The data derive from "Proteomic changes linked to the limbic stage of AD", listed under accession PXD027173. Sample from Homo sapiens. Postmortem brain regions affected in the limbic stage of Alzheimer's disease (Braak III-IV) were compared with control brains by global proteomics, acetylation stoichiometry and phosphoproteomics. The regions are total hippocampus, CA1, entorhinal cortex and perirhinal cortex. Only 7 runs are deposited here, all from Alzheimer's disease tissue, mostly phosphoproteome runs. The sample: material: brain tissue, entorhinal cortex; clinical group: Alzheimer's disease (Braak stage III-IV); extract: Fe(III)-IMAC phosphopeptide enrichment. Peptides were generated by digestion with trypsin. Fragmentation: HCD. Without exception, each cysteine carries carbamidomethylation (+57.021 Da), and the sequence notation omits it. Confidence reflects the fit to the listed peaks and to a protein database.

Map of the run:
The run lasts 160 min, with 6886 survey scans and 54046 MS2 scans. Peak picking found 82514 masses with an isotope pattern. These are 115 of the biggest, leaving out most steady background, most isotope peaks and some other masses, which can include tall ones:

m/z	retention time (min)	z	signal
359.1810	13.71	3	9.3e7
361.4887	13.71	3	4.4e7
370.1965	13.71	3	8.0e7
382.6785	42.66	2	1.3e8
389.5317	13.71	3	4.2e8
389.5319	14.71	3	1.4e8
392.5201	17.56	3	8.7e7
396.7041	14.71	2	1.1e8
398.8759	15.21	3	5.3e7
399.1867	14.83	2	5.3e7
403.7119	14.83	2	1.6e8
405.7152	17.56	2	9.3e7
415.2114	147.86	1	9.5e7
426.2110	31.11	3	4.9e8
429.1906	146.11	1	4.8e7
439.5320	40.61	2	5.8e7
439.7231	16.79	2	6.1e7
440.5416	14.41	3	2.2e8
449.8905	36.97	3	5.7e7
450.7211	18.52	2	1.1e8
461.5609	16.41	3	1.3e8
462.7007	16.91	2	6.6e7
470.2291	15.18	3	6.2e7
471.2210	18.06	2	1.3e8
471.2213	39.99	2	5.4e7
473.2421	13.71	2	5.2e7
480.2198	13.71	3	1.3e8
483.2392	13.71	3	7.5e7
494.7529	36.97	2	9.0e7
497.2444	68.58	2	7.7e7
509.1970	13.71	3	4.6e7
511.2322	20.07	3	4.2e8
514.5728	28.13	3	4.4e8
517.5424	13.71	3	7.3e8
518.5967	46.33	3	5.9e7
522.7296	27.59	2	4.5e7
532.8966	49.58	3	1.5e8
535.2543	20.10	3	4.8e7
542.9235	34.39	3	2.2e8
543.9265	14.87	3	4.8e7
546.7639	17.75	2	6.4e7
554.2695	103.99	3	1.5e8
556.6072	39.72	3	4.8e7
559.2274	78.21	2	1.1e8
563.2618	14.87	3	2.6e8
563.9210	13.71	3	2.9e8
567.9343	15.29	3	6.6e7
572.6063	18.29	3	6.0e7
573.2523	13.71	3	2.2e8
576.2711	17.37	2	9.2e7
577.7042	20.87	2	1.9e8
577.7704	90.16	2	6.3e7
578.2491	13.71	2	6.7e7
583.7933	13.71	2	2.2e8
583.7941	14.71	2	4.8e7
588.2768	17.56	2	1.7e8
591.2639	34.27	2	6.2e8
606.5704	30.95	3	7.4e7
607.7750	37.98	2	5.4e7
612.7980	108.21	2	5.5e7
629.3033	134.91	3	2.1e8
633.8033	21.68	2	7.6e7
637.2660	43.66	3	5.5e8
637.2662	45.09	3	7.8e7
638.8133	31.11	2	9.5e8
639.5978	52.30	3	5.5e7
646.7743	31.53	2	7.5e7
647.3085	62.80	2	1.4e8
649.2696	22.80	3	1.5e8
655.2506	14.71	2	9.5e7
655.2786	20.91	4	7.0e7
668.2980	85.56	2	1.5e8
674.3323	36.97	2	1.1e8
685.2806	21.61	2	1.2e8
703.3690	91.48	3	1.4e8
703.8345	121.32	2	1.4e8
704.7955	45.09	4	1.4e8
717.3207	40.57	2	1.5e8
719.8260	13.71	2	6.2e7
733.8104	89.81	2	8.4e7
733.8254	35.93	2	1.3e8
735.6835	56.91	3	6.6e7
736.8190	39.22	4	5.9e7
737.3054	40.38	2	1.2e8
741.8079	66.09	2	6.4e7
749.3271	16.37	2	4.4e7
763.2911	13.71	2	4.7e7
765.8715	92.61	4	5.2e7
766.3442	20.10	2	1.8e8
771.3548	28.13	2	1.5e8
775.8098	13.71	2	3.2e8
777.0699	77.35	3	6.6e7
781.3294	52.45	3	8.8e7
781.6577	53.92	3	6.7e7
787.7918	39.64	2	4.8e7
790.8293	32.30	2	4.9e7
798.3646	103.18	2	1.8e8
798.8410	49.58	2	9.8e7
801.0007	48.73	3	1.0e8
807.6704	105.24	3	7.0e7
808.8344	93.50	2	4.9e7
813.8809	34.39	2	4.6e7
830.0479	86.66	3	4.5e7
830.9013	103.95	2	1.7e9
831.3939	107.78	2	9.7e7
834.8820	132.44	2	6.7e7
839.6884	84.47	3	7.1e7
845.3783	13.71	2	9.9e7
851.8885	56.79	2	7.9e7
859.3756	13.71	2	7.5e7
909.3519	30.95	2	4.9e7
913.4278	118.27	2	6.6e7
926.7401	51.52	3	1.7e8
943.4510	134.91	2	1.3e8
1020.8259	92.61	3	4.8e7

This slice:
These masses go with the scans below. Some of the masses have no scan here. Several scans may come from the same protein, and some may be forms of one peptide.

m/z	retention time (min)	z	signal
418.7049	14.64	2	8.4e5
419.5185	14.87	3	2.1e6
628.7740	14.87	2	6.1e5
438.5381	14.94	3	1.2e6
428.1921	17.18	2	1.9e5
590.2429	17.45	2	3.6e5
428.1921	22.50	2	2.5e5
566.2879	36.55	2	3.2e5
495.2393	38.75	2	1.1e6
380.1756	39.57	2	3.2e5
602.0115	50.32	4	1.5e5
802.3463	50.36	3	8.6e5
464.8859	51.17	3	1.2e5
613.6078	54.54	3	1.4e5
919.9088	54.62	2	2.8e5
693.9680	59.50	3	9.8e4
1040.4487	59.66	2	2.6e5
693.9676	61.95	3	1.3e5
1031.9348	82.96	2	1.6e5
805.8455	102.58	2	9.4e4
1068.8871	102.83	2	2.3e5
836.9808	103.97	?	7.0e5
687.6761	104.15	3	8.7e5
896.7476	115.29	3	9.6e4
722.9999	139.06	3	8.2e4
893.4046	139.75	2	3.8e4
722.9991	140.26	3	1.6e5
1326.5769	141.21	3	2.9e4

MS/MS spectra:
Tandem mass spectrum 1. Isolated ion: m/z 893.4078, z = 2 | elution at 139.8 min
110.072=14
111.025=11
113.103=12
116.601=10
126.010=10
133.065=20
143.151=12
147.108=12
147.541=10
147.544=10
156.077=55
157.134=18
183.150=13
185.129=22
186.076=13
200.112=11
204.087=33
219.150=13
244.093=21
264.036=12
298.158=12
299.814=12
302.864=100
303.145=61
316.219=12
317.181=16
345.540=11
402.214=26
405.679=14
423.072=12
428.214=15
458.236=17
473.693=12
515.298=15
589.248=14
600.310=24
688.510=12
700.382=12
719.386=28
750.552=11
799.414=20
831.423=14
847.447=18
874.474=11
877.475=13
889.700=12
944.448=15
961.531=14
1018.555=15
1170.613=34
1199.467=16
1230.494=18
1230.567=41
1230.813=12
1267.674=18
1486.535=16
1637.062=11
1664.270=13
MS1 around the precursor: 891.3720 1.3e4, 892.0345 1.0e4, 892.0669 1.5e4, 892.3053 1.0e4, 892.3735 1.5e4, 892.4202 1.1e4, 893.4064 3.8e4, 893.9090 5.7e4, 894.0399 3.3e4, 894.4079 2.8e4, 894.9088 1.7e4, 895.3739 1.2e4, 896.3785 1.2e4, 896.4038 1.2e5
Potential peptides:
1. LADQCT[+79.9663]GLQGFLVFH: 0.99
Source protein: Tubulin alpha-1A chain (TUBA1A, Q71U36) (or a close relative)
Assignments:
| m/z | ion |
|---|---|
| 110.072 | Imm-H |
| 156.077 | y1 |
| 157.134 | a2 |
| 185.129 | b2 |
| 303.145 | y2 |
| 402.214 | y3 |
| 428.214 | b4 |
| 515.298 | y4 |
| 719.386 | y6 |
| 847.447 | y7 |

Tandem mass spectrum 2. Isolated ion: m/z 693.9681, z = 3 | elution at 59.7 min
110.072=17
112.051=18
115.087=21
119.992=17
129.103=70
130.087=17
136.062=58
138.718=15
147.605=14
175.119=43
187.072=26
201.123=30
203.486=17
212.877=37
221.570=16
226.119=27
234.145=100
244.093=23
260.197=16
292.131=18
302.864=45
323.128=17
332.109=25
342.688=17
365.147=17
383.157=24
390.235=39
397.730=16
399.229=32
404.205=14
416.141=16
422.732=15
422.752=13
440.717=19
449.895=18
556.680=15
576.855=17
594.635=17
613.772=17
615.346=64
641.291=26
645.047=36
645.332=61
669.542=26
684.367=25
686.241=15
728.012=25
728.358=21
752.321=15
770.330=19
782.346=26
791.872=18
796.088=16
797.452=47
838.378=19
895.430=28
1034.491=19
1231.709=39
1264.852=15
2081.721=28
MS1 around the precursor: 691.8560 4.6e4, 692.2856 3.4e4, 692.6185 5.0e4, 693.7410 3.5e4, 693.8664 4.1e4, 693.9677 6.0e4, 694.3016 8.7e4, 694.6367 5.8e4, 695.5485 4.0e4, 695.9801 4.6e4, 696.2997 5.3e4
Potential peptides:
1. QPSSPSGEGDGGELS[+79.9663]PQGVSK: 0.90
Source protein: Raftlin (RFTN1, Q14699)
Assignments:
| m/z | ion |
|---|---|
| 129.103 | y1-H2O |
| 130.087 | y1-NH3 |
| 226.119 | b2 |
| 234.145 | y2 |
| 244.093 | int GEG |
| 342.688 | y7-H3PO4 2+ |
| 383.157 | b4-NH3 |
| 390.235 | y4 |
| 399.229 | y8-H3PO4 2+ |
| 615.346 | y6 |
| 641.291 | b7 |
| 684.367 | y7-H3PO4 |
| 752.321 | b8-H2O |
| 770.330 | b8 |
| 782.346 | y7 |
| 791.872 | y17-H3PO4 2+ |
| 797.452 | y8-H3PO4 |
| 895.430 | y8 |

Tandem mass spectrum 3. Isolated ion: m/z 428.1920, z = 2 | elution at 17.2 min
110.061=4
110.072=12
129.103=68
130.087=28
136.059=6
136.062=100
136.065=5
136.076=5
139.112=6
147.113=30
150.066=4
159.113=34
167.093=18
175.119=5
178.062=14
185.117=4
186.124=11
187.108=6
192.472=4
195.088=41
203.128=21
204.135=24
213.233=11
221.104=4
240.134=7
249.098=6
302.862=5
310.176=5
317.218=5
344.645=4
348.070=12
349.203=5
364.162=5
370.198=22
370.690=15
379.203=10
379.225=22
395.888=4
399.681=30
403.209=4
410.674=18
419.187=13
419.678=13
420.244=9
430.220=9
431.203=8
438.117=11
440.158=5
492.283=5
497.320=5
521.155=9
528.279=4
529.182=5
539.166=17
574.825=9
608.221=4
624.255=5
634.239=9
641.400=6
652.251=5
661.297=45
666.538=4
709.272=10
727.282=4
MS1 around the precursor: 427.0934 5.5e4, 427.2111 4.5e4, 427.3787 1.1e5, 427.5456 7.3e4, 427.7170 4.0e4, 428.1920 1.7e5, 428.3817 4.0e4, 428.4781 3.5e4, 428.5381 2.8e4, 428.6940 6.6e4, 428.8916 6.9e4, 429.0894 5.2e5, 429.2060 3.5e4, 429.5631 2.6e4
Potential peptides:
1. GHY[+79.9663]TIGK: 0.99
Source protein: Tubulin alpha-1A chain (TUBA1A, Q71U36) (or a close relative)
Assignments:
| m/z | ion |
|---|---|
| 110.072 | Imm-H |
| 129.103 | y1-H2O |
| 130.087 | y1-NH3 |
| 136.076 | Imm-Y |
| 147.113 | y1 |
| 167.093 | a2 |
| 186.124 | y2-H2O |
| 187.108 | y2-NH3 |
| 195.088 | b2 |
| 204.135 | y2 |
| 317.218 | y3 |
| 379.203 | p-H3PO4 2+ |
| 399.681 | y6 2+ |
| 419.187 | p-H2O 2+ |
| 419.678 | p-NH3 2+ |
| 438.117 | b3 |
| 521.155 | b4-H2O |
| 539.166 | b4 |
| 624.255 | a5 |
| 634.239 | b5-H2O |
| 652.251 | b5 |
| 661.297 | y5 |
| 709.272 | b6 |

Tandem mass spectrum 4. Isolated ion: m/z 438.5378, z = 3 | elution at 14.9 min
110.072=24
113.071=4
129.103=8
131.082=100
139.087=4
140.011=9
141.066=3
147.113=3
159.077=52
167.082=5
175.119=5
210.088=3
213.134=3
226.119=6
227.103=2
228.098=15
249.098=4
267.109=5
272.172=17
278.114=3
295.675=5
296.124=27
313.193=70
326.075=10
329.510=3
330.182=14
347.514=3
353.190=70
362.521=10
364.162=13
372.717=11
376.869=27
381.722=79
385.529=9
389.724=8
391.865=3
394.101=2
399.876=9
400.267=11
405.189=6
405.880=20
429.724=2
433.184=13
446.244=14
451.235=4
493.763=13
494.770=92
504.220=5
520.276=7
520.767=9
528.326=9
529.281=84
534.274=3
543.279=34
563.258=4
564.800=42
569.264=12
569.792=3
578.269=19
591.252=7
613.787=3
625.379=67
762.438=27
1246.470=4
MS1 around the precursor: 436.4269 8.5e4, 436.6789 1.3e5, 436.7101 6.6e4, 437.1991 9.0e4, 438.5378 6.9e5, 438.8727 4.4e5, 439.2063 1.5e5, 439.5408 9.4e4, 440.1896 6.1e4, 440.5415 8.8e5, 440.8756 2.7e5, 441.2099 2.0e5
Potential peptides:
1. SAS[+79.9663]PEHPQKPR: 0.99
Source protein: Coiled-coil domain-containing protein 85A (CCDC85A, Q96PX6)
Assignments:
| m/z | ion |
|---|---|
| 110.072 | Imm-H |
| 131.082 | a2 |
| 141.066 | b2-H2O |
| 159.077 | b2 |
| 175.119 | y1 |
| 226.119 | int PQ |
| 227.103 | int PE |
| 228.098 | b3-H3PO4 |
| 249.098 | int EH-H2O |
| 267.109 | int EH |
| 272.172 | y2 |
| 313.193 | y5 2+ |
| 326.075 | b3 |
| 330.182 | y8 3+ |
| 364.162 | int PEH |
| 381.722 | y6 2+ |
| 394.101 | int S[+79.9663]PE |
| 400.267 | y3 |
| 405.880 | p-H3PO4 3+ |
| 446.244 | y7 2+ |
| 494.770 | y8 2+ |
| 528.326 | y4 |
| 529.281 | y9-H3PO4 2+ |
| 564.800 | y10-H3PO4 2+ |
| 569.264 | y9-H2O 2+ |
| 578.269 | y9 2+ |
| 591.252 | b6-H3PO4 |
| 613.787 | y10 2+ |
| 625.379 | y5 |
| 762.438 | y6 |

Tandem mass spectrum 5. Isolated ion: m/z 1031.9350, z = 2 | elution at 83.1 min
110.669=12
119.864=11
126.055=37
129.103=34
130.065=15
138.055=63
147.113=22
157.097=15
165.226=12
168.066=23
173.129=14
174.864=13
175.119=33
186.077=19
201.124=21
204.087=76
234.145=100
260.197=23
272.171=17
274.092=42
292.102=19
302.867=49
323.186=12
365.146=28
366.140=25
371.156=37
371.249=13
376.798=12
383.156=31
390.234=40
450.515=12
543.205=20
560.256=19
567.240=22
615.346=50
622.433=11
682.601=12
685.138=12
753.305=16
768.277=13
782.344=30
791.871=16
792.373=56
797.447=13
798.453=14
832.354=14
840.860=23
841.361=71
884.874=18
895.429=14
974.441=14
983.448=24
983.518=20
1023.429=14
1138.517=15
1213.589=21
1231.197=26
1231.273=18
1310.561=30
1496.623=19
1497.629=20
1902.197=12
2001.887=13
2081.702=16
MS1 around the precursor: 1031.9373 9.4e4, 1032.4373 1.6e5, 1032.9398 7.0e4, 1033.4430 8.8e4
Compared with scan 2, this peptide measures about 17.03 Da lighter. Shared peaks include scan 2's y2, y4, y6, y7 and y8. Shifted by that mass: scan 2's b8 to 753.305.
Potential peptides:
1. [-17.0265]-QPSSPSGEGDGGELS[+79.9663]PQGVSK: 0.99
Source protein: Raftlin (RFTN1, Q14699)
Assignments:
| m/z | ion |
|---|---|
| 129.103 | y1-H2O |
| 147.113 | y1 |
| 234.145 | y2 |
| 365.146 | b4-H2O |
| 371.156 | int PSGE |
| 383.156 | b4 |
| 390.234 | y4 |
| 543.205 | int PSGEGD |
| 567.240 | b6 |
| 615.346 | y6 |
| 753.305 | b8 |
| 782.344 | y7 |
| 791.871 | y17-H3PO4 2+ |
| 797.447 | y8-H3PO4 |
| 832.354 | y17-NH3 2+ |
| 840.860 | y17 2+ |
| 895.429 | y8 |
| 983.518 | y10-H3PO4 |
| 1023.429 | p-NH3 2+ |
| 1138.517 | y11 |
| 1310.561 | y13 |
| 1496.623 | y15 |
| 1497.629 | y15 isotope |

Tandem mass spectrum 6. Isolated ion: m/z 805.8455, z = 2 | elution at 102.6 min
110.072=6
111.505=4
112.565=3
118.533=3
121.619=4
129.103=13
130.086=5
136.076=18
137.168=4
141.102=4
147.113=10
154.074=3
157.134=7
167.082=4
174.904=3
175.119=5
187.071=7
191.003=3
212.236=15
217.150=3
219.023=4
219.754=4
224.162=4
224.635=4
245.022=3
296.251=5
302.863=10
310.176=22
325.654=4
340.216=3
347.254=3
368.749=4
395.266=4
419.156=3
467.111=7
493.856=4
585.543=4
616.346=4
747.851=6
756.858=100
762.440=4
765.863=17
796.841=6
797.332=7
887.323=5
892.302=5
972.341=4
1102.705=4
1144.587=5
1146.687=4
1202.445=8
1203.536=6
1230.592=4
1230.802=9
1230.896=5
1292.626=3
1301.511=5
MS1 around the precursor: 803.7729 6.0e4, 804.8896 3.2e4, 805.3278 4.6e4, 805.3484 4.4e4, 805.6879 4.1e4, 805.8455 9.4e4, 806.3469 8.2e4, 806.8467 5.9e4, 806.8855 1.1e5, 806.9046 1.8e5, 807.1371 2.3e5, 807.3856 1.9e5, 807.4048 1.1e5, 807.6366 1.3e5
Potential peptides:
1. GRS[+79.9663]FMNNWEVYK: 0.90
Source protein: ATP-dependent 6-phosphofructokinase, muscle type (PFKM, P08237)
Assignments:
| m/z | ion |
|---|---|
| 129.103 | y1-H2O |
| 130.086 | y1-NH3 |
| 136.076 | Imm-Y |
| 147.113 | y1 |
| 310.176 | y2 |
| 756.858 | p-H3PO4 2+ |
| 796.841 | p-H2O 2+ |
| 797.332 | p-NH3 2+ |
| 887.323 | b7 |
| 1202.445 | b9 |
| 1203.536 | b10-H3PO4 |
| 1301.511 | b10 |

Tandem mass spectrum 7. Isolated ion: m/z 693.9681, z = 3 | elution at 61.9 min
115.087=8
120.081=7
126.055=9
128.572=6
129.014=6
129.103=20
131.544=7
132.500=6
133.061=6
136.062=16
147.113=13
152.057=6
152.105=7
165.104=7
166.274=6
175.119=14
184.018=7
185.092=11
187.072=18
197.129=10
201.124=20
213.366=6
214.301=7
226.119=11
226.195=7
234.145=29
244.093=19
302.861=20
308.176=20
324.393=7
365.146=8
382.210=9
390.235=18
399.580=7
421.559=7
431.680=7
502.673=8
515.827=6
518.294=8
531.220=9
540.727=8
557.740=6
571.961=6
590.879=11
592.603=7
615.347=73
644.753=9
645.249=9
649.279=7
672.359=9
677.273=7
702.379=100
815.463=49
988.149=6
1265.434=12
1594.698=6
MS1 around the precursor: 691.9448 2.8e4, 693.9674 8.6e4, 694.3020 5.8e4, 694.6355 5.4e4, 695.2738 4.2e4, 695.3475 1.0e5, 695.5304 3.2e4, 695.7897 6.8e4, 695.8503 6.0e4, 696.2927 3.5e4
The same precursor as scan 2, but 2 min later. A modification may sit on another residue here, which would move the fragments between the two sites. Shared peaks include that scan's b2, y2, y4 and y6.
Potential peptides:
1. QPSS[+79.9663]PSGEGDGGELSPQGVSK: 0.60
2. QPS[+79.9663]SPSGEGDGGELSPQGVSK: 0.15
3. QPSSPS[+79.9663]GEGDGGELSPQGVSK: 0.15
Positional isomers that this scan does not fully resolve.
Source protein: Raftlin (RFTN1, Q14699)
Assignments (best match):
| m/z | ion |
|---|---|
| 129.103 | y1-H2O |
| 147.113 | y1 |
| 185.092 | int PS |
| 187.072 | int GE |
| 201.124 | int LS |
| 226.119 | b2 |
| 234.145 | y2 |
| 244.093 | int GEG |
| 308.176 | y6 2+ |
| 382.210 | int PQGV |
| 390.235 | y4 |
| 518.294 | y5 |
| 615.347 | y6 |
| 702.379 | y7 |
| 815.463 | y8 |
| 1265.434 | b13 |

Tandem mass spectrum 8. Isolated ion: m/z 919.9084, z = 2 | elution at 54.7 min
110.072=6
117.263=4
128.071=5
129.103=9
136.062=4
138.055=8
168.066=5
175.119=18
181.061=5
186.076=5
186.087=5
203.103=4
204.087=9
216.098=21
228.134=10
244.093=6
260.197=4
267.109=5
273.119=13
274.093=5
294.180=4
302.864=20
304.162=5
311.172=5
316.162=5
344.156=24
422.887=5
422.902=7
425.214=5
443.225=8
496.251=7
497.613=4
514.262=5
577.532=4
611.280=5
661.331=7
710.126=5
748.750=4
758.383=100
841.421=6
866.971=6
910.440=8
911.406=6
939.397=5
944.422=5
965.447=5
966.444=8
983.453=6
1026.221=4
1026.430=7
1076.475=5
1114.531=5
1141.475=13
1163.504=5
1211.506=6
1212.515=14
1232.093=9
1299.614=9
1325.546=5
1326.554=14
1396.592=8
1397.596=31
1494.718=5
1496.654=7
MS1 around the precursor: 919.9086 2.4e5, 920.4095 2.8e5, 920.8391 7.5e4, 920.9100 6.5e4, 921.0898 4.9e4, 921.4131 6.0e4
Potential peptides:
1. SQGAVANANST[+79.9663]PPPYER: 0.98
Source protein: RNA-binding protein 14 (RBM14, Q96PK6)
Assignments:
| m/z | ion |
|---|---|
| 175.119 | y1 |
| 186.087 | int QG |
| 216.098 | b2 |
| 228.134 | int GAV |
| 273.119 | b3 |
| 304.162 | y2 |
| 316.162 | a4 |
| 344.156 | b4 |
| 425.214 | b5-H2O |
| 443.225 | b5 |
| 496.251 | b6-H2O |
| 514.262 | b6 |
| 611.280 | b7-NH3 |
| 661.331 | y5 |
| 758.383 | y6 |
| 841.421 | y7-H3PO4 |
| 939.397 | y7 |
| 983.453 | b11-H3PO4 |
| 1026.430 | y8 |
| 1211.506 | y10 |
| 1325.546 | y11 |
| 1396.592 | y12 |

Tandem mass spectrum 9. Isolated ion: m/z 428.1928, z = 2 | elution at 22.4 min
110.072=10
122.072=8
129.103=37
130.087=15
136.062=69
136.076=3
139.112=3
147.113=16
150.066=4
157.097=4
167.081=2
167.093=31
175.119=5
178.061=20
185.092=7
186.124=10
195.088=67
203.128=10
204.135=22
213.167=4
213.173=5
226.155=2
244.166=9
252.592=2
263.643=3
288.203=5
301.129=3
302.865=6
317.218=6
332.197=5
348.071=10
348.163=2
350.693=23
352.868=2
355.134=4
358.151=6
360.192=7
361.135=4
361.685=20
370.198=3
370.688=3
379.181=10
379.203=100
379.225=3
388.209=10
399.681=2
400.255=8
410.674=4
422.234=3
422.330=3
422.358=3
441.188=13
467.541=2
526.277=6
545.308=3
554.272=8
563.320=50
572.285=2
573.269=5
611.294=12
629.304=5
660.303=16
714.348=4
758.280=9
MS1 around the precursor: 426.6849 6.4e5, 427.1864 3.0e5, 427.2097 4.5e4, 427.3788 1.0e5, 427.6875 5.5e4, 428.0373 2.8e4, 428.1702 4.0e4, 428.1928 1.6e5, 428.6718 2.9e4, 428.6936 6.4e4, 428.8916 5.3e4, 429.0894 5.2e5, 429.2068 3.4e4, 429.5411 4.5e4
The same precursor as scan 3, but 5 min later. A modification may sit on another residue here, which would move the fragments between the two sites. The peaks in common include that scan's b2, y1, y2, y3 and y6 2+.
Potential peptides:
1. GHYT[+79.9663]IGK: 0.99
Source protein: Tubulin alpha-1A chain (TUBA1A, Q71U36) (or a close relative)
Assignments:
| m/z | ion |
|---|---|
| 110.072 | Imm-H |
| 129.103 | y1-H2O |
| 130.087 | y1-NH3 |
| 136.076 | Imm-Y |
| 147.113 | y1 |
| 167.093 | a2 |
| 186.124 | y2-H2O |
| 195.088 | b2 |
| 204.135 | y2 |
| 301.129 | int HY |
| 317.218 | y3 |
| 350.693 | y6-H3PO4 2+ |
| 358.151 | b3 |
| 379.203 | p-H3PO4 2+ |
| 399.681 | y6 2+ |
| 400.255 | y4-H3PO4 |
| 441.188 | b4-H3PO4 |
| 554.272 | b5-H3PO4 |
| 563.320 | y5-H3PO4 |
| 611.294 | b6-H3PO4 |

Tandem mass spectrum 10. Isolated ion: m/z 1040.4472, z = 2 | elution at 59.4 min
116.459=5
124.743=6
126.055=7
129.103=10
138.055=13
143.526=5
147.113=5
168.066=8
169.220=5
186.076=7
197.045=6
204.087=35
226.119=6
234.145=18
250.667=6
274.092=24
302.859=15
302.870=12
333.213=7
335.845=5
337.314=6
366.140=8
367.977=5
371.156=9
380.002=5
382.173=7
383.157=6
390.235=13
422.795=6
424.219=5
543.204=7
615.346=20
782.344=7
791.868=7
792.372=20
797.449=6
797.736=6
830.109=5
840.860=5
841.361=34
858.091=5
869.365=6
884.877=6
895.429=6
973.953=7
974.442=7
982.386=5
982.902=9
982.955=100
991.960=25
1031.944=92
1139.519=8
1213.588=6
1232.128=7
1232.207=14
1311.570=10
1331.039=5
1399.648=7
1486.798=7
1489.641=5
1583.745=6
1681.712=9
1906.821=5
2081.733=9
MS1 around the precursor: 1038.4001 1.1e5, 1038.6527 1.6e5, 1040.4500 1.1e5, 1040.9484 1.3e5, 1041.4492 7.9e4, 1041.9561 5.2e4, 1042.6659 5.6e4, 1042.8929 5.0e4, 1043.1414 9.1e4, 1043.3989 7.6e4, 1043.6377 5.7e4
The same neutral mass as scan 2, in a different charge state and at about the same time. Recurring here: scan 2's b2, y2, y4, y6, y7 and y8.
Potential peptides:
1. QPSSPSGEGDGGELS[+79.9663]PQGVSK: 0.90
Source protein: Raftlin (RFTN1, Q14699)
Assignments:
| m/z | ion |
|---|---|
| 129.103 | y1-H2O |
| 147.113 | y1 |
| 226.119 | b2 |
| 234.145 | y2 |
| 333.213 | y3 |
| 371.156 | int PSGE |
| 382.173 | b4-H2O |
| 383.157 | b4-NH3 |
| 390.235 | y4 |
| 543.204 | int PSGEGD |
| 615.346 | y6 |
| 782.344 | y7 |
| 791.868 | y17-H3PO4 2+ |
| 797.449 | y8-H3PO4 |
| 840.860 | y17 2+ |
| 895.429 | y8 |
| 1031.944 | p-NH3 2+ |

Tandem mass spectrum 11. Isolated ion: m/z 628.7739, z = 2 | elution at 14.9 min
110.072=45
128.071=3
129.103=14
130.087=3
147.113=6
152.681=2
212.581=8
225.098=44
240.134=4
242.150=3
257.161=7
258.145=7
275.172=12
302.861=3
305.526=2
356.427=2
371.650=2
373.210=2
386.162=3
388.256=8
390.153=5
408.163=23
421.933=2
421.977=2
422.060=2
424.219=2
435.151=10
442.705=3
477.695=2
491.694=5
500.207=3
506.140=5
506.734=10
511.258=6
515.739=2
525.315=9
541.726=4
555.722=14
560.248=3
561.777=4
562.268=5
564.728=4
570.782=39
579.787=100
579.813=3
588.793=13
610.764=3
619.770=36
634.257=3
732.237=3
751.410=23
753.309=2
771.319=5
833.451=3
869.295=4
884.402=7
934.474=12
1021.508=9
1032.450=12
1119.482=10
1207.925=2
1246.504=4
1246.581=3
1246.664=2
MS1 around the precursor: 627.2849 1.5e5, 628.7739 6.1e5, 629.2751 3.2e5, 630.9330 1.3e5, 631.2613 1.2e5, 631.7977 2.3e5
Potential peptides:
1. HSGGS[+79.9663]PEHLQK: 0.99
Source protein: Coiled-coil domain-containing protein 85A (CCDC85A, Q96PX6)
Assignments:
| m/z | ion |
|---|---|
| 110.072 | Imm-H |
| 129.103 | y1-H2O |
| 130.087 | y1-NH3 |
| 147.113 | y1 |
| 225.098 | b2 |
| 242.150 | int LQ |
| 257.161 | y2-H2O |
| 258.145 | y2-NH3 |
| 275.172 | y2 |
| 386.162 | b8-H3PO4 2+ |
| 388.256 | y3 |
| 408.163 | b5-H3PO4 |
| 435.151 | b8 2+ |
| 442.705 | b9-H3PO4 2+ |
| 491.694 | b9 2+ |
| 506.140 | b5 |
| 506.734 | b10-H3PO4 2+ |
| 511.258 | y10-H3PO4 2+ |
| 525.315 | y4 |
| 555.722 | b10 2+ |
| 560.248 | y10 2+ |
| 579.787 | p-H3PO4 2+ |
| 619.770 | p-H2O 2+ |
| 634.257 | b7-H3PO4 |
| 732.237 | b7 |
| 751.410 | y6 |
| 771.319 | b8-H3PO4 |
| 869.295 | b8 |
| 884.402 | b9-H3PO4 |
| 934.474 | y9-H3PO4 |
| 1021.508 | y10-H3PO4 |
| 1032.450 | y9 |
| 1119.482 | y10 |

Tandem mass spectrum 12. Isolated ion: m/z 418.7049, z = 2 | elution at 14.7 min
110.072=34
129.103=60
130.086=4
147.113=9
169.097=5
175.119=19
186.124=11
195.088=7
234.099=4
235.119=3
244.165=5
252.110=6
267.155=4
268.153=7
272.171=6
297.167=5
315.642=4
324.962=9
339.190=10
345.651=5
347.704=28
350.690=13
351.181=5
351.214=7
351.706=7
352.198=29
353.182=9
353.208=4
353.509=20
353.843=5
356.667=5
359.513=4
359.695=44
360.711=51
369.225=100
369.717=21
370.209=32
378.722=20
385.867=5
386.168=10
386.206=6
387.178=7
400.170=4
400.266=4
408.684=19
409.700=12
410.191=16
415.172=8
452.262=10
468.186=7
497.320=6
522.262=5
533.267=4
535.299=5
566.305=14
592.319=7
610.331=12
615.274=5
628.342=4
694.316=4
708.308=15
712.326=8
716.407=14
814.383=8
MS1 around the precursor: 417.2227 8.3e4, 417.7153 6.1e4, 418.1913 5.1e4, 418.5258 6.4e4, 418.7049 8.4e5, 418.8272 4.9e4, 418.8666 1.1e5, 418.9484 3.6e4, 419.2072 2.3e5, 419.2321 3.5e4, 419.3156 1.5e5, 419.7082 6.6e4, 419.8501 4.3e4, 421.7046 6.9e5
Potential peptides:
1. KGTT[+79.9663]PPR: 0.95
Source protein: Junctophilin-1 (JPH1, Q9HDC5)
Assignments:
| m/z | ion |
|---|---|
| 169.097 | b2-NH3 |
| 175.119 | y1 |
| 186.124 | b2 |
| 272.171 | y2 |
| 345.651 | y6-H2O 2+ |
| 351.214 | y3-H2O |
| 352.198 | y3-NH3 |
| 369.225 | y3 |
| 369.717 | p-H3PO4 2+ |
| 370.209 | b4-H3PO4 |
| 409.700 | p-H2O 2+ |
| 410.191 | p-NH3 2+ |
| 452.262 | y4-H3PO4 |
| 468.186 | b4 |
| 610.331 | y6-H3PO4 |
| 708.308 | y6 |

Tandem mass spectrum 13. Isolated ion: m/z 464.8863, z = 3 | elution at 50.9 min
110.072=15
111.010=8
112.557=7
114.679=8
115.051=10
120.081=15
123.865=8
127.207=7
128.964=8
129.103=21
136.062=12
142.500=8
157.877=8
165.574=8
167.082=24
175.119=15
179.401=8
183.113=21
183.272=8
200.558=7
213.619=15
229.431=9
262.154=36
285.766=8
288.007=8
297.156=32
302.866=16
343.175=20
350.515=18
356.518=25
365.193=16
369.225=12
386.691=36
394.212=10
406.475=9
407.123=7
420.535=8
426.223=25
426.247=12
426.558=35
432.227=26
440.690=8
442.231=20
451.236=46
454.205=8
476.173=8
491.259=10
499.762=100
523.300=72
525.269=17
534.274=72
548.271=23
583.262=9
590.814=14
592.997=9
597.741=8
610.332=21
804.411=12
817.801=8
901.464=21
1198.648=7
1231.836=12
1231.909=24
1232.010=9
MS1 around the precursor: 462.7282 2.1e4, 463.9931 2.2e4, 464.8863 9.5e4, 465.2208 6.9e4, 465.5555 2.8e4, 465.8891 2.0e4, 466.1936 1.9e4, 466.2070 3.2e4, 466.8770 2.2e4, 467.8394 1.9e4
Potential peptides:
1. GGLS[+79.9663]PPGHSPGPPR: 0.99
Source protein: Potassium/sodium hyperpolarization-activated cyclic nucleotide-gated channel 4 (HCN4, Q9Y3Q4)
Assignments:
| m/z | ion |
|---|---|
| 110.072 | Imm-H |
| 115.051 | b2 |
| 175.119 | y1 |
| 262.154 | y5 2+ |
| 297.156 | b4-H3PO4 |
| 343.175 | b8-H3PO4 2+ |
| 365.193 | y7-H2O 2+ |
| 369.225 | y3 |
| 386.691 | b9-H3PO4 2+ |
| 394.212 | b5-H3PO4 |
| 426.247 | y4 |
| 432.227 | p-H3PO4 3+ |
| 442.231 | y9-H2O 2+ |
| 451.236 | y9 2+ |
| 491.259 | b6-H3PO4 |
| 499.762 | y10 2+ |
| 523.300 | y5 |
| 534.274 | y11-H3PO4 2+ |
| 583.262 | y11 2+ |
| 590.814 | y12-H3PO4 2+ |
| 610.332 | y6 |
| 804.411 | y8 |
| 901.464 | y9 |

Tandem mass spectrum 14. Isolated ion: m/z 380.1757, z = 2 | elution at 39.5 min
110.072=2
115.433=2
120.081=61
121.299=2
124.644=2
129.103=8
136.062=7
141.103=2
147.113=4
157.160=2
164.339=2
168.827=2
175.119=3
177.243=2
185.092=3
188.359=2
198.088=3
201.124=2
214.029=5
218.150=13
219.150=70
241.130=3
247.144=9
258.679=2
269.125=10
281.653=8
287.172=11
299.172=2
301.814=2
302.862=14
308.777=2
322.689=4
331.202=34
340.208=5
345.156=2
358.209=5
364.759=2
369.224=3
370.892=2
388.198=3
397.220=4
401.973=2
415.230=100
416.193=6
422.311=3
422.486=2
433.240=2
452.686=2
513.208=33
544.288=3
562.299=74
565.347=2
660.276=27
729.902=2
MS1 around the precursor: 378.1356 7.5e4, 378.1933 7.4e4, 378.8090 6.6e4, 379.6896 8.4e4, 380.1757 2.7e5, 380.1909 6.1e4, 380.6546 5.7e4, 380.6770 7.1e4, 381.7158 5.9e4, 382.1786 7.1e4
Potential peptides:
1. VFGAS[+79.9663]AK: 0.99
Source protein: Glycogenin-1 (GYG1, P46976)
Assignments:
| m/z | ion |
|---|---|
| 120.081 | Imm-F |
| 129.103 | y1-H2O |
| 147.113 | y1 |
| 201.124 | y2-NH3 |
| 218.150 | y2 |
| 219.150 | a2 |
| 247.144 | b2 |
| 281.653 | y6-H3PO4 2+ |
| 287.172 | y3-H3PO4 |
| 358.209 | y4-H3PO4 |
| 415.230 | y5-H3PO4 |
| 513.208 | y5 |
| 562.299 | y6-H3PO4 |
| 660.276 | y6 |

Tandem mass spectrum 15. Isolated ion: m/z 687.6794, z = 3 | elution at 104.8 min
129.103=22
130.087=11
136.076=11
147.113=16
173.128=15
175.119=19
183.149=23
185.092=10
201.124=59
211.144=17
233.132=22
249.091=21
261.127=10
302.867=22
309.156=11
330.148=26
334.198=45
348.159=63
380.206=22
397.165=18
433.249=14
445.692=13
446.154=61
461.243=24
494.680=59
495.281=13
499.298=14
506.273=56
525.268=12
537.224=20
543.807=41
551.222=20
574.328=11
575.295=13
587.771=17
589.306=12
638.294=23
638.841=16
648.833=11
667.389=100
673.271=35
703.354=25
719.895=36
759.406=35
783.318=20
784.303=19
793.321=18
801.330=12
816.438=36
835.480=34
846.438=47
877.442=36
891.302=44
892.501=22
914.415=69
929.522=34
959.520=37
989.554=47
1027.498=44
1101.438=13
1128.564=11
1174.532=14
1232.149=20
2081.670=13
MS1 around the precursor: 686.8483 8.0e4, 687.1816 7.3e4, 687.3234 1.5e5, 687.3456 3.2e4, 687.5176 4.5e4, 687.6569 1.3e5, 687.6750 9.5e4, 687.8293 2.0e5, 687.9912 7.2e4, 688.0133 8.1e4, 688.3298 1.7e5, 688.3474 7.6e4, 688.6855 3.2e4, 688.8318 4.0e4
Potential peptides:
1. TSGPLS[+79.9663]PPTGPPGPAPAGPAVR: 0.60
2. TS[+79.9663]GPLSPPTGPPGPAPAGPAVR: 0.15
3. T[+79.9663]SGPLSPPTGPPGPAPAGPAVR: 0.10
Positional isomers that this scan does not fully resolve.
Source protein: Tuberin (TSC2, P49815)
Assignments (best match):
| m/z | ion |
|---|---|
| 175.119 | y1 |
| 309.156 | int GPPG |
| 334.198 | y7 2+ |
| 495.281 | y11 2+ |
| 499.298 | y5 |
| 525.268 | b6-H3PO4 |
| 543.807 | y12 2+ |
| 667.389 | y7 |
| 719.895 | y16 2+ |
| 835.480 | y9 |
| 877.442 | b10-H3PO4 |
| 892.501 | y10 |
| 989.554 | y11 |
| 1128.564 | b13-H3PO4 |

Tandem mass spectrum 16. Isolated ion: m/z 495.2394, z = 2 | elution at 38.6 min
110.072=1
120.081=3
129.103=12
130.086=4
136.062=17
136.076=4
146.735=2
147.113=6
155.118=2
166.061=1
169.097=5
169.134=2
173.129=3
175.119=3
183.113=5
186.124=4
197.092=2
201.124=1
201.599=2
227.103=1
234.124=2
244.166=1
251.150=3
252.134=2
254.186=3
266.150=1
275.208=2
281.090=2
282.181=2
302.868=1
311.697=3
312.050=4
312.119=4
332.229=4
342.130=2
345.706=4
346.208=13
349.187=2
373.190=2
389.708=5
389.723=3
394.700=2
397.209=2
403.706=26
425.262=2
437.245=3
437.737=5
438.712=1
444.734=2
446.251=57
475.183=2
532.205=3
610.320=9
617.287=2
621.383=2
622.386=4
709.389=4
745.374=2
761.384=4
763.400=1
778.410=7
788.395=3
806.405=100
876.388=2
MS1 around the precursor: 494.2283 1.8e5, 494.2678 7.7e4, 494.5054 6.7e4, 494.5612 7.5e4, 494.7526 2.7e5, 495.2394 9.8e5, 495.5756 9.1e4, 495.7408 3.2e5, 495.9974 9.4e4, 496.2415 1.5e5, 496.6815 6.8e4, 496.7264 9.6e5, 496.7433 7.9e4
Potential peptides:
1. LS[+79.9663]VDYGKK: 0.99
Source protein: Tubulin alpha-1A chain (TUBA1A, Q71U36) (or a close relative)
Assignments:
| m/z | ion |
|---|---|
| 129.103 | y1-H2O |
| 130.086 | y1-NH3 |
| 136.076 | Imm-Y |
| 147.113 | y1 |
| 183.113 | b2-H3PO4 |
| 275.208 | y2 |
| 281.090 | b2 |
| 282.181 | b3-H3PO4 |
| 332.229 | y3 |
| 349.187 | int YGK |
| 389.708 | y7-H3PO4 2+ |
| 397.209 | b4-H3PO4 |
| 446.251 | p-H3PO4 2+ |
| 610.320 | y5 |
| 709.389 | y6 |
| 778.410 | y7-H3PO4 |
| 876.388 | y7 |

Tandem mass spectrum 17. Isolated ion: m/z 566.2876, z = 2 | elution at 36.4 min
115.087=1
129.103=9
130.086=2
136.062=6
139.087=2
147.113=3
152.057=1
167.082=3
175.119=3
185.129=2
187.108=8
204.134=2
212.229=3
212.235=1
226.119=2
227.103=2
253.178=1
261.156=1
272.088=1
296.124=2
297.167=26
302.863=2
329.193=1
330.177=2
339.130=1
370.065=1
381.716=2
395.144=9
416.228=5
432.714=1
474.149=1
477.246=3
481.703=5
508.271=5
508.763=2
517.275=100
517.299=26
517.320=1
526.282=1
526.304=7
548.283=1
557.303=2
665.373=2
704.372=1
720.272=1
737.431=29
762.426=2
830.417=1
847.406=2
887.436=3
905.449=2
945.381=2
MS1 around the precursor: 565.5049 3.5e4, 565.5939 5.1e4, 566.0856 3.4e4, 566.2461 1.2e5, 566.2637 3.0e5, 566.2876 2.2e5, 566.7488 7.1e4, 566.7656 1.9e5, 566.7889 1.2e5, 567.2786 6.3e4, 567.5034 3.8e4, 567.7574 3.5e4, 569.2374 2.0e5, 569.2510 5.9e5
Potential peptides:
1. RGT[+79.9663]PPLTPGR: 0.85
Source protein: Potassium/sodium hyperpolarization-activated cyclic nucleotide-gated channel 4 (HCN4, Q9Y3Q4)
Assignments:
| m/z | ion |
|---|---|
| 175.119 | y1 |
| 297.167 | b3-H3PO4 |
| 329.193 | y3 |
| 395.144 | b3 |
| 517.299 | p-H3PO4 2+ |
| 526.304 | y5-NH3 |
| 737.431 | y7 |

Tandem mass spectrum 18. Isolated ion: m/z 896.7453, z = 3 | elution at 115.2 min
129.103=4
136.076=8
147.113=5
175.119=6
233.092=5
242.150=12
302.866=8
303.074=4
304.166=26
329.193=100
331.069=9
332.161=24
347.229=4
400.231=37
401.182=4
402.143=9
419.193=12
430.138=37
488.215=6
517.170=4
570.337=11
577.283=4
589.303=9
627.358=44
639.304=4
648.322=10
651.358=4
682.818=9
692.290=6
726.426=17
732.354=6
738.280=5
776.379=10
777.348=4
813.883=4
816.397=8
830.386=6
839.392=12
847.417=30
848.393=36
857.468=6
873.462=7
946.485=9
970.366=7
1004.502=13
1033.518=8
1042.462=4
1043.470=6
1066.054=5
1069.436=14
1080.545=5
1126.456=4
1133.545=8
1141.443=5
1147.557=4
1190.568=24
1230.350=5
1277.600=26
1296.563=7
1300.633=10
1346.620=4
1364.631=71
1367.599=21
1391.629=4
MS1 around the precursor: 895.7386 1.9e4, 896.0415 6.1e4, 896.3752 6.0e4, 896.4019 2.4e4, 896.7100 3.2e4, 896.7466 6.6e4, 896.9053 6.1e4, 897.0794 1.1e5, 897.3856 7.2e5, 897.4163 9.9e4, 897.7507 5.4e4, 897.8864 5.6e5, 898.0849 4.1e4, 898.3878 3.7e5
Potential peptides:
1. IQTS[+79.9663]LTSASLGSADENSVAQADDSLK: 0.30
2. IQT[+79.9663]SLTSASLGSADENSVAQADDSLK: 0.20
3. IQTSLTS[+79.9663]ASLGSADENSVAQADDSLK: 0.10
4. IQTSLT[+79.9663]SASLGSADENSVAQADDSLK: 0.10
Positional isomers that this scan does not fully resolve.
Source protein: Tuberin (TSC2, P49815), if the peptide is right
Assignments (best match):
| m/z | ion |
|---|---|
| 129.103 | y1-H2O |
| 147.113 | y1 |
| 242.150 | b2 |
| 347.229 | y3 |
| 577.283 | y5 |
| 648.322 | y6 |
| 776.379 | y7 |
| 830.386 | y8-NH3 |
| 847.417 | y8 |
| 946.485 | y9 |
| 1033.518 | y10 |
| 1147.557 | y11 |
| 1391.629 | y13 |

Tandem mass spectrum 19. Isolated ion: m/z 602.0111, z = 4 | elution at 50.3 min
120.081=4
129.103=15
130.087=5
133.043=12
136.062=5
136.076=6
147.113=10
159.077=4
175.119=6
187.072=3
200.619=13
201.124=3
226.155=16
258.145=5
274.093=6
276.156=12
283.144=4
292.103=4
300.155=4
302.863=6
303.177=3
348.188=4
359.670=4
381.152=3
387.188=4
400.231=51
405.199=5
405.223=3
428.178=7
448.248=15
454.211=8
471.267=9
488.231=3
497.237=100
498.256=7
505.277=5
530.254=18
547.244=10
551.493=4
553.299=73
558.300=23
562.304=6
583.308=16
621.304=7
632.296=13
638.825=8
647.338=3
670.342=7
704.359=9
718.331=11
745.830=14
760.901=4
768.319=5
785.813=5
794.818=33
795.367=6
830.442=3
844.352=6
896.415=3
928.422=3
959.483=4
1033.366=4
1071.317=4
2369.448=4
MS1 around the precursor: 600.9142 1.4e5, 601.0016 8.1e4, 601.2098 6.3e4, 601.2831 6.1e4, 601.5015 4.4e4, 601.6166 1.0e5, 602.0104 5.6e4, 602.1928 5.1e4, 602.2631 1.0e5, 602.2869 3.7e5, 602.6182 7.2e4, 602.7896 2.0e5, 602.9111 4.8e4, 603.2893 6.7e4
Potential peptides:
1. GDHAS[+79.9663]LENEKPGTGDVCSAPAGR: 0.85
2. GDHASLENEKPGT[+79.9663]GDVCSAPAGR: 0.05
Positional isomers that this scan does not fully resolve.
Source protein: Raftlin (RFTN1, Q14699)
Assignments (best match):
| m/z | ion |
|---|---|
| 133.043 | Imm-C(cam) |
| 175.119 | y1 |
| 200.619 | y4 2+ |
| 292.103 | b3-H2O |
| 303.177 | y3 |
| 359.670 | y7 2+ |
| 381.152 | b4 |
| 400.231 | y4 |
| 428.178 | int PGTGD |
| 471.267 | y5 |
| 558.300 | y6 |
| 718.331 | y7 |
| 745.830 | b15-H3PO4 2+ |
| 785.813 | b15-H2O 2+ |
| 794.818 | b15 2+ |
| 795.367 | b16-H3PO4 2+ |
| 844.352 | b16 2+ |
| 1033.366 | b9 |

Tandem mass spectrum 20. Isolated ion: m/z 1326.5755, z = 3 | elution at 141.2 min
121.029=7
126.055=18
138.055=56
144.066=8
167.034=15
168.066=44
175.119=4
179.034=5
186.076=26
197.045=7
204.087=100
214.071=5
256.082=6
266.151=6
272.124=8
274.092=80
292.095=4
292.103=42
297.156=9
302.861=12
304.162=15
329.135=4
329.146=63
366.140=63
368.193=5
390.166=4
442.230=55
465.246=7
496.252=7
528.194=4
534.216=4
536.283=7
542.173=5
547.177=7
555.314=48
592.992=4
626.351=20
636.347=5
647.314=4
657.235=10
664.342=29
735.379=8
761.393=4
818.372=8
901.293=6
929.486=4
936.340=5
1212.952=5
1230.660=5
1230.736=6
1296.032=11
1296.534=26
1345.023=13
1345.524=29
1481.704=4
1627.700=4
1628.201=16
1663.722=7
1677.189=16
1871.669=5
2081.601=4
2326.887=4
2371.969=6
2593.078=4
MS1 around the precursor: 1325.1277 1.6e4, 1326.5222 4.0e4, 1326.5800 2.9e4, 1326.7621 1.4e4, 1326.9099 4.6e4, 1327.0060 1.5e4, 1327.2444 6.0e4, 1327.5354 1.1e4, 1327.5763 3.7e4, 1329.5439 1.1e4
Potential peptides:
1. [+42.0106]-SAAGLLAPAPAQAGAPPAPEYYPEEDEELES[+79.9663]AEDDER: 0.90
Source protein: Sin3 histone deacetylase corepressor complex component SDS3 (SUDS3, Q9H7L9)
Assignments:
| m/z | ion |
|---|---|
| 175.119 | y1 |
| 266.151 | int PAP |
| 272.124 | b3 |
| 297.156 | int PAQ |
| 304.162 | y2 |
| 329.146 | b4 |
| 368.193 | int APAQ |
| 390.166 | int PEY |
| 442.230 | b5 |
| 465.246 | int PAPAQ |
| 496.252 | int PAQAGA |
| 534.216 | y4 |
| 536.283 | int PAPAQA |
| 555.314 | b6 |
| 626.351 | b7 |
| 901.293 | y7 |
| 936.340 | y15 2+ |
| 1296.032 | y22-H3PO4 2+ |
| 1296.534 | y22-H3PO4 2+ isotope |
| 1345.023 | y22 2+ |
| 1345.524 | y22 2+ isotope |
| 1627.700 | y30-H3PO4 2+ |
| 1871.669 | y15 |

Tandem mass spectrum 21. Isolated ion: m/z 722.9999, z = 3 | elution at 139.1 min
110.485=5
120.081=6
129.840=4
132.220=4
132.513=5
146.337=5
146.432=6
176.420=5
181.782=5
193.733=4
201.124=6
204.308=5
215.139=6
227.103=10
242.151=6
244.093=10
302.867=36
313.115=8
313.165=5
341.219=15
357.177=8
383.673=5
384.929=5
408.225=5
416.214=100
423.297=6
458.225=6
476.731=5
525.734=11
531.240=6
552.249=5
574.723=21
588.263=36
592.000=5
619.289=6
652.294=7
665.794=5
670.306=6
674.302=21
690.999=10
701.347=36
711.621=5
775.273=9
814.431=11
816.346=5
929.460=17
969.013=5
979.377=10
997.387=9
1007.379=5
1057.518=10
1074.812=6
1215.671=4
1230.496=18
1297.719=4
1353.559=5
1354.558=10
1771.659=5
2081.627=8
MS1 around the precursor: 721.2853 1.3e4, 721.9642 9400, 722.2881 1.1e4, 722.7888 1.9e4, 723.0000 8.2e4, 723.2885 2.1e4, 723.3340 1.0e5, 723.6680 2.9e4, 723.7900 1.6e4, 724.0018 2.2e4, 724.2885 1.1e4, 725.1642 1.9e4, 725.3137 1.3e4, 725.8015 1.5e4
Potential peptides:
1. SSSS[+79.9663]PELQTLQDILGDPGDK: 0.40
2. S[+79.9663]SSSPELQTLQDILGDPGDK: 0.20
3. SSS[+79.9663]SPELQTLQDILGDPGDK: 0.15
4. SS[+79.9663]SSPELQTLQDILGDPGDK: 0.15
Positional isomers that this scan does not fully resolve.
Source protein: Tuberin (TSC2, P49815)
Assignments (best match):
| m/z | ion |
|---|---|
| 215.139 | int TL |
| 227.103 | int PE |
| 242.151 | int LQ |
| 244.093 | b3-H2O |
| 357.177 | int LQD |
| 416.214 | y4 |
| 458.225 | int TLQD |
| 531.240 | y5 |
| 588.263 | y6 |
| 670.306 | b7-H3PO4 |
| 701.347 | y7 |
| 814.431 | y8 |
| 929.460 | y9 |
| 979.377 | b9-H2O |
| 997.387 | b9 |
| 1057.518 | y10 |
| 1353.559 | b12 |

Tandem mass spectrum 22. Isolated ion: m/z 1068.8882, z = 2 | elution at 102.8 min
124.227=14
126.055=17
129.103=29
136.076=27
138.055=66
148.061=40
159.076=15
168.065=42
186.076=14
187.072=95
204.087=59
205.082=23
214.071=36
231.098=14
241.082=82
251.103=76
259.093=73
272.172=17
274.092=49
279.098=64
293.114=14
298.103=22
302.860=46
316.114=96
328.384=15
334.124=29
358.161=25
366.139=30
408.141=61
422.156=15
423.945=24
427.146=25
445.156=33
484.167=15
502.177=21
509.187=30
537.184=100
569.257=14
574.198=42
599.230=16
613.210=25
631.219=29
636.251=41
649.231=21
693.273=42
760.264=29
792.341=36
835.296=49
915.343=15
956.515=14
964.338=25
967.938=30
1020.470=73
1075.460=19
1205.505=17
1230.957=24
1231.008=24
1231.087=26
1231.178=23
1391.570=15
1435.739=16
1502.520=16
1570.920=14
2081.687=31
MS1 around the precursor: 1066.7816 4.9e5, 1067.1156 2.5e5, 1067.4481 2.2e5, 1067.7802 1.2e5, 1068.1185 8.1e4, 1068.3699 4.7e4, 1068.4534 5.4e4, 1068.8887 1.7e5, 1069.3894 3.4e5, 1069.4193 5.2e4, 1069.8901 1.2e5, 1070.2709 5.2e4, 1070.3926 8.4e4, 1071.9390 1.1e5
Potential peptides:
1. DYEEVGVDS[+79.9663]VEGEGEEEGE: 0.99
Source protein: Tubulin alpha-1A chain (TUBA1A, Q71U36) (or a close relative)
Assignments:
| m/z | ion |
|---|---|
| 136.076 | Imm-Y |
| 148.061 | y1 |
| 187.072 | y2-H2O |
| 205.082 | y2 |
| 231.098 | int EE-CO |
| 241.082 | int EE-H2O |
| 251.103 | a2 |
| 259.093 | int EE |
| 279.098 | b2 |
| 293.114 | int YE |
| 316.114 | y3-H2O |
| 334.124 | y3 |
| 358.161 | int EEV |
| 408.141 | b3 |
| 422.156 | int YEE |
| 445.156 | y4-H2O |
| 509.187 | a4 |
| 537.184 | b4 |
| 574.198 | y5-H2O |
| 631.219 | y6-H2O |
| 636.251 | b5 |
| 649.231 | y6 |
| 693.273 | b6 |
| 760.264 | y7-H2O |
| 792.341 | b7 |
| 835.296 | y8 |
| 964.338 | y9 |
| 1075.460 | b10-H3PO4 |

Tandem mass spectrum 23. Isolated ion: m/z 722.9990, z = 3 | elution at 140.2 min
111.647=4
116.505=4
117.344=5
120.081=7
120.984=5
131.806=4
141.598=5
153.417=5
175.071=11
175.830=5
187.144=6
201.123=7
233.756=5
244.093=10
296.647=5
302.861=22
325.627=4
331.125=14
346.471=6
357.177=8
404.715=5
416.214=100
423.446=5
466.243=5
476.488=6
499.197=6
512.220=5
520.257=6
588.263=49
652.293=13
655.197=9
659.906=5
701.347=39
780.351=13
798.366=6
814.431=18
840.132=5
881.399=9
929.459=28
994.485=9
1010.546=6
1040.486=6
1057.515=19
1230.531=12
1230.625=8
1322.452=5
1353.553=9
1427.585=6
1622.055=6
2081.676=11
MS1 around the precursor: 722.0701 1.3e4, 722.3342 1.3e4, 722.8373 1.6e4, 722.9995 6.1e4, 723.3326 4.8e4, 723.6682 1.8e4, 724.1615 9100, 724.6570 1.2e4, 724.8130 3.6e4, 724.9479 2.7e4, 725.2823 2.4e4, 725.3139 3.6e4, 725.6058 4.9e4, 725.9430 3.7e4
Potential peptides:
1. SSSS[+79.9663]PELQTLQDILGDPGDK: 0.50
2. S[+79.9663]SSSPELQTLQDILGDPGDK: 0.25
3. SSS[+79.9663]SPELQTLQDILGDPGDK: 0.20
Positional isomers that this scan does not fully resolve.
Source protein: Tuberin (TSC2, P49815)
Assignments (best match):
| m/z | ion |
|---|---|
| 175.071 | b2 |
| 244.093 | b3-H2O |
| 331.125 | b4-H3PO4 |
| 357.177 | int LQD |
| 416.214 | y4 |
| 520.257 | y10-H2O 2+ |
| 588.263 | y6 |
| 655.197 | b6 |
| 701.347 | y7 |
| 798.366 | b8-H3PO4 |
| 814.431 | y8 |
| 929.459 | y9 |
| 1040.486 | y19 2+ |
| 1057.515 | y10 |
| 1353.553 | b12 |

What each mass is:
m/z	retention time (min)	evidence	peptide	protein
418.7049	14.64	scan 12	KGTT[+79.9663]PPR	JPH1
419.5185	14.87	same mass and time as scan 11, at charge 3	HSGGS[+79.9663]PEHLQK	CCDC85A
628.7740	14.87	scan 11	HSGGS[+79.9663]PEHLQK	CCDC85A
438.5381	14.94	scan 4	SAS[+79.9663]PEHPQKPR	CCDC85A
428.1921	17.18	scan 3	GHY[+79.9663]TIGK	TUBA1A (or a close relative)
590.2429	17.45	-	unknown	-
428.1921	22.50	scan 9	GHYT[+79.9663]IGK	TUBA1A (or a close relative)
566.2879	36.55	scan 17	RGT[+79.9663]PPLTPGR	HCN4
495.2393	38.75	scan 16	LS[+79.9663]VDYGKK	TUBA1A (or a close relative)
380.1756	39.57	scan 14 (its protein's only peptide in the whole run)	VFGAS[+79.9663]AK	GYG1 (rests on one peptide)
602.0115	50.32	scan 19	GDHAS[+79.9663]LENEKPGTGDVCSAPAGR (site uncertain)	RFTN1
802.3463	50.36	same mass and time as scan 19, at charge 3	GDHAS[+79.9663]LENEKPGTGDVCSAPAGR (site uncertain)	RFTN1
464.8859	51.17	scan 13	GGLS[+79.9663]PPGHSPGPPR	HCN4
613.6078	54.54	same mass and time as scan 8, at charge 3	SQGAVANANST[+79.9663]PPPYER	RBM14
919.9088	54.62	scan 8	SQGAVANANST[+79.9663]PPPYER	RBM14
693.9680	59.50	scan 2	QPSSPSGEGDGGELS[+79.9663]PQGVSK	RFTN1
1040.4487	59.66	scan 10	QPSSPSGEGDGGELS[+79.9663]PQGVSK	RFTN1
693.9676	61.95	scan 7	QPSS[+79.9663]PSGEGDGGELSPQGVSK (site uncertain)	RFTN1
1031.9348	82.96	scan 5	[-17.0265]-QPSSPSGEGDGGELS[+79.9663]PQGVSK	RFTN1
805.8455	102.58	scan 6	GRS[+79.9663]FMNNWEVYK	PFKM
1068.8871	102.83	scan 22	DYEEVGVDS[+79.9663]VEGEGEEEGE	TUBA1A (or a close relative)
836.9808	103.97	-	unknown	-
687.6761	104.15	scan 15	TSGPLS[+79.9663]PPTGPPGPAPAGPAVR (site uncertain)	TSC2
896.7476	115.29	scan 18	IQTS[+79.9663]LTSASLGSADENSVAQADDSLK (only a guess)	TSC2, if the peptide is right
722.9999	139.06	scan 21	SSSS[+79.9663]PELQTLQDILGDPGDK (site uncertain)	TSC2
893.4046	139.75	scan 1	LADQCT[+79.9663]GLQGFLVFH	TUBA1A (or a close relative)
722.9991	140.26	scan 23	SSSS[+79.9663]PELQTLQDILGDPGDK (site uncertain)	TSC2
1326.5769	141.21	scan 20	[+42.0106]-SAAGLLAPAPAQAGAPPAPEYYPEEDEELES[+79.9663]AEDDER	SUDS3

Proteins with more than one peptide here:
- Scans 1, 3, 9, 16 and 22: 4 peptides of Tubulin alpha-1A chain (TUBA1A, Q71U36). These scans cover residues 106-112, 125-139, 157-164 and 431-449 of its 451 residues. Each could also come from a close relative.
- Scans 2, 5, 7, 10 and 19: 2 peptides of Raftlin (RFTN1, Q14699). These scans cover residues 195-217 and 236-256 of its 578 residues.
- Scans 4 and 11: 2 peptides of Coiled-coil domain-containing protein 85A (CCDC85A, Q96PX6). These scans cover residues 253-263 and 331-341 of its 553 residues.
- Scans 13 and 17: 2 peptides of Potassium/sodium hyperpolarization-activated cyclic nucleotide-gated channel 4 (HCN4, Q9Y3Q4). These scans cover residues 1023-1036 and 1069-1078 of its 1203 residues.
- Scans 15, 21 and 23: 2 peptides of Tuberin (TSC2, P49815). These scans cover residues 659-680 and 1385-1404 of its 1807 residues. Scan 18 may belong here too.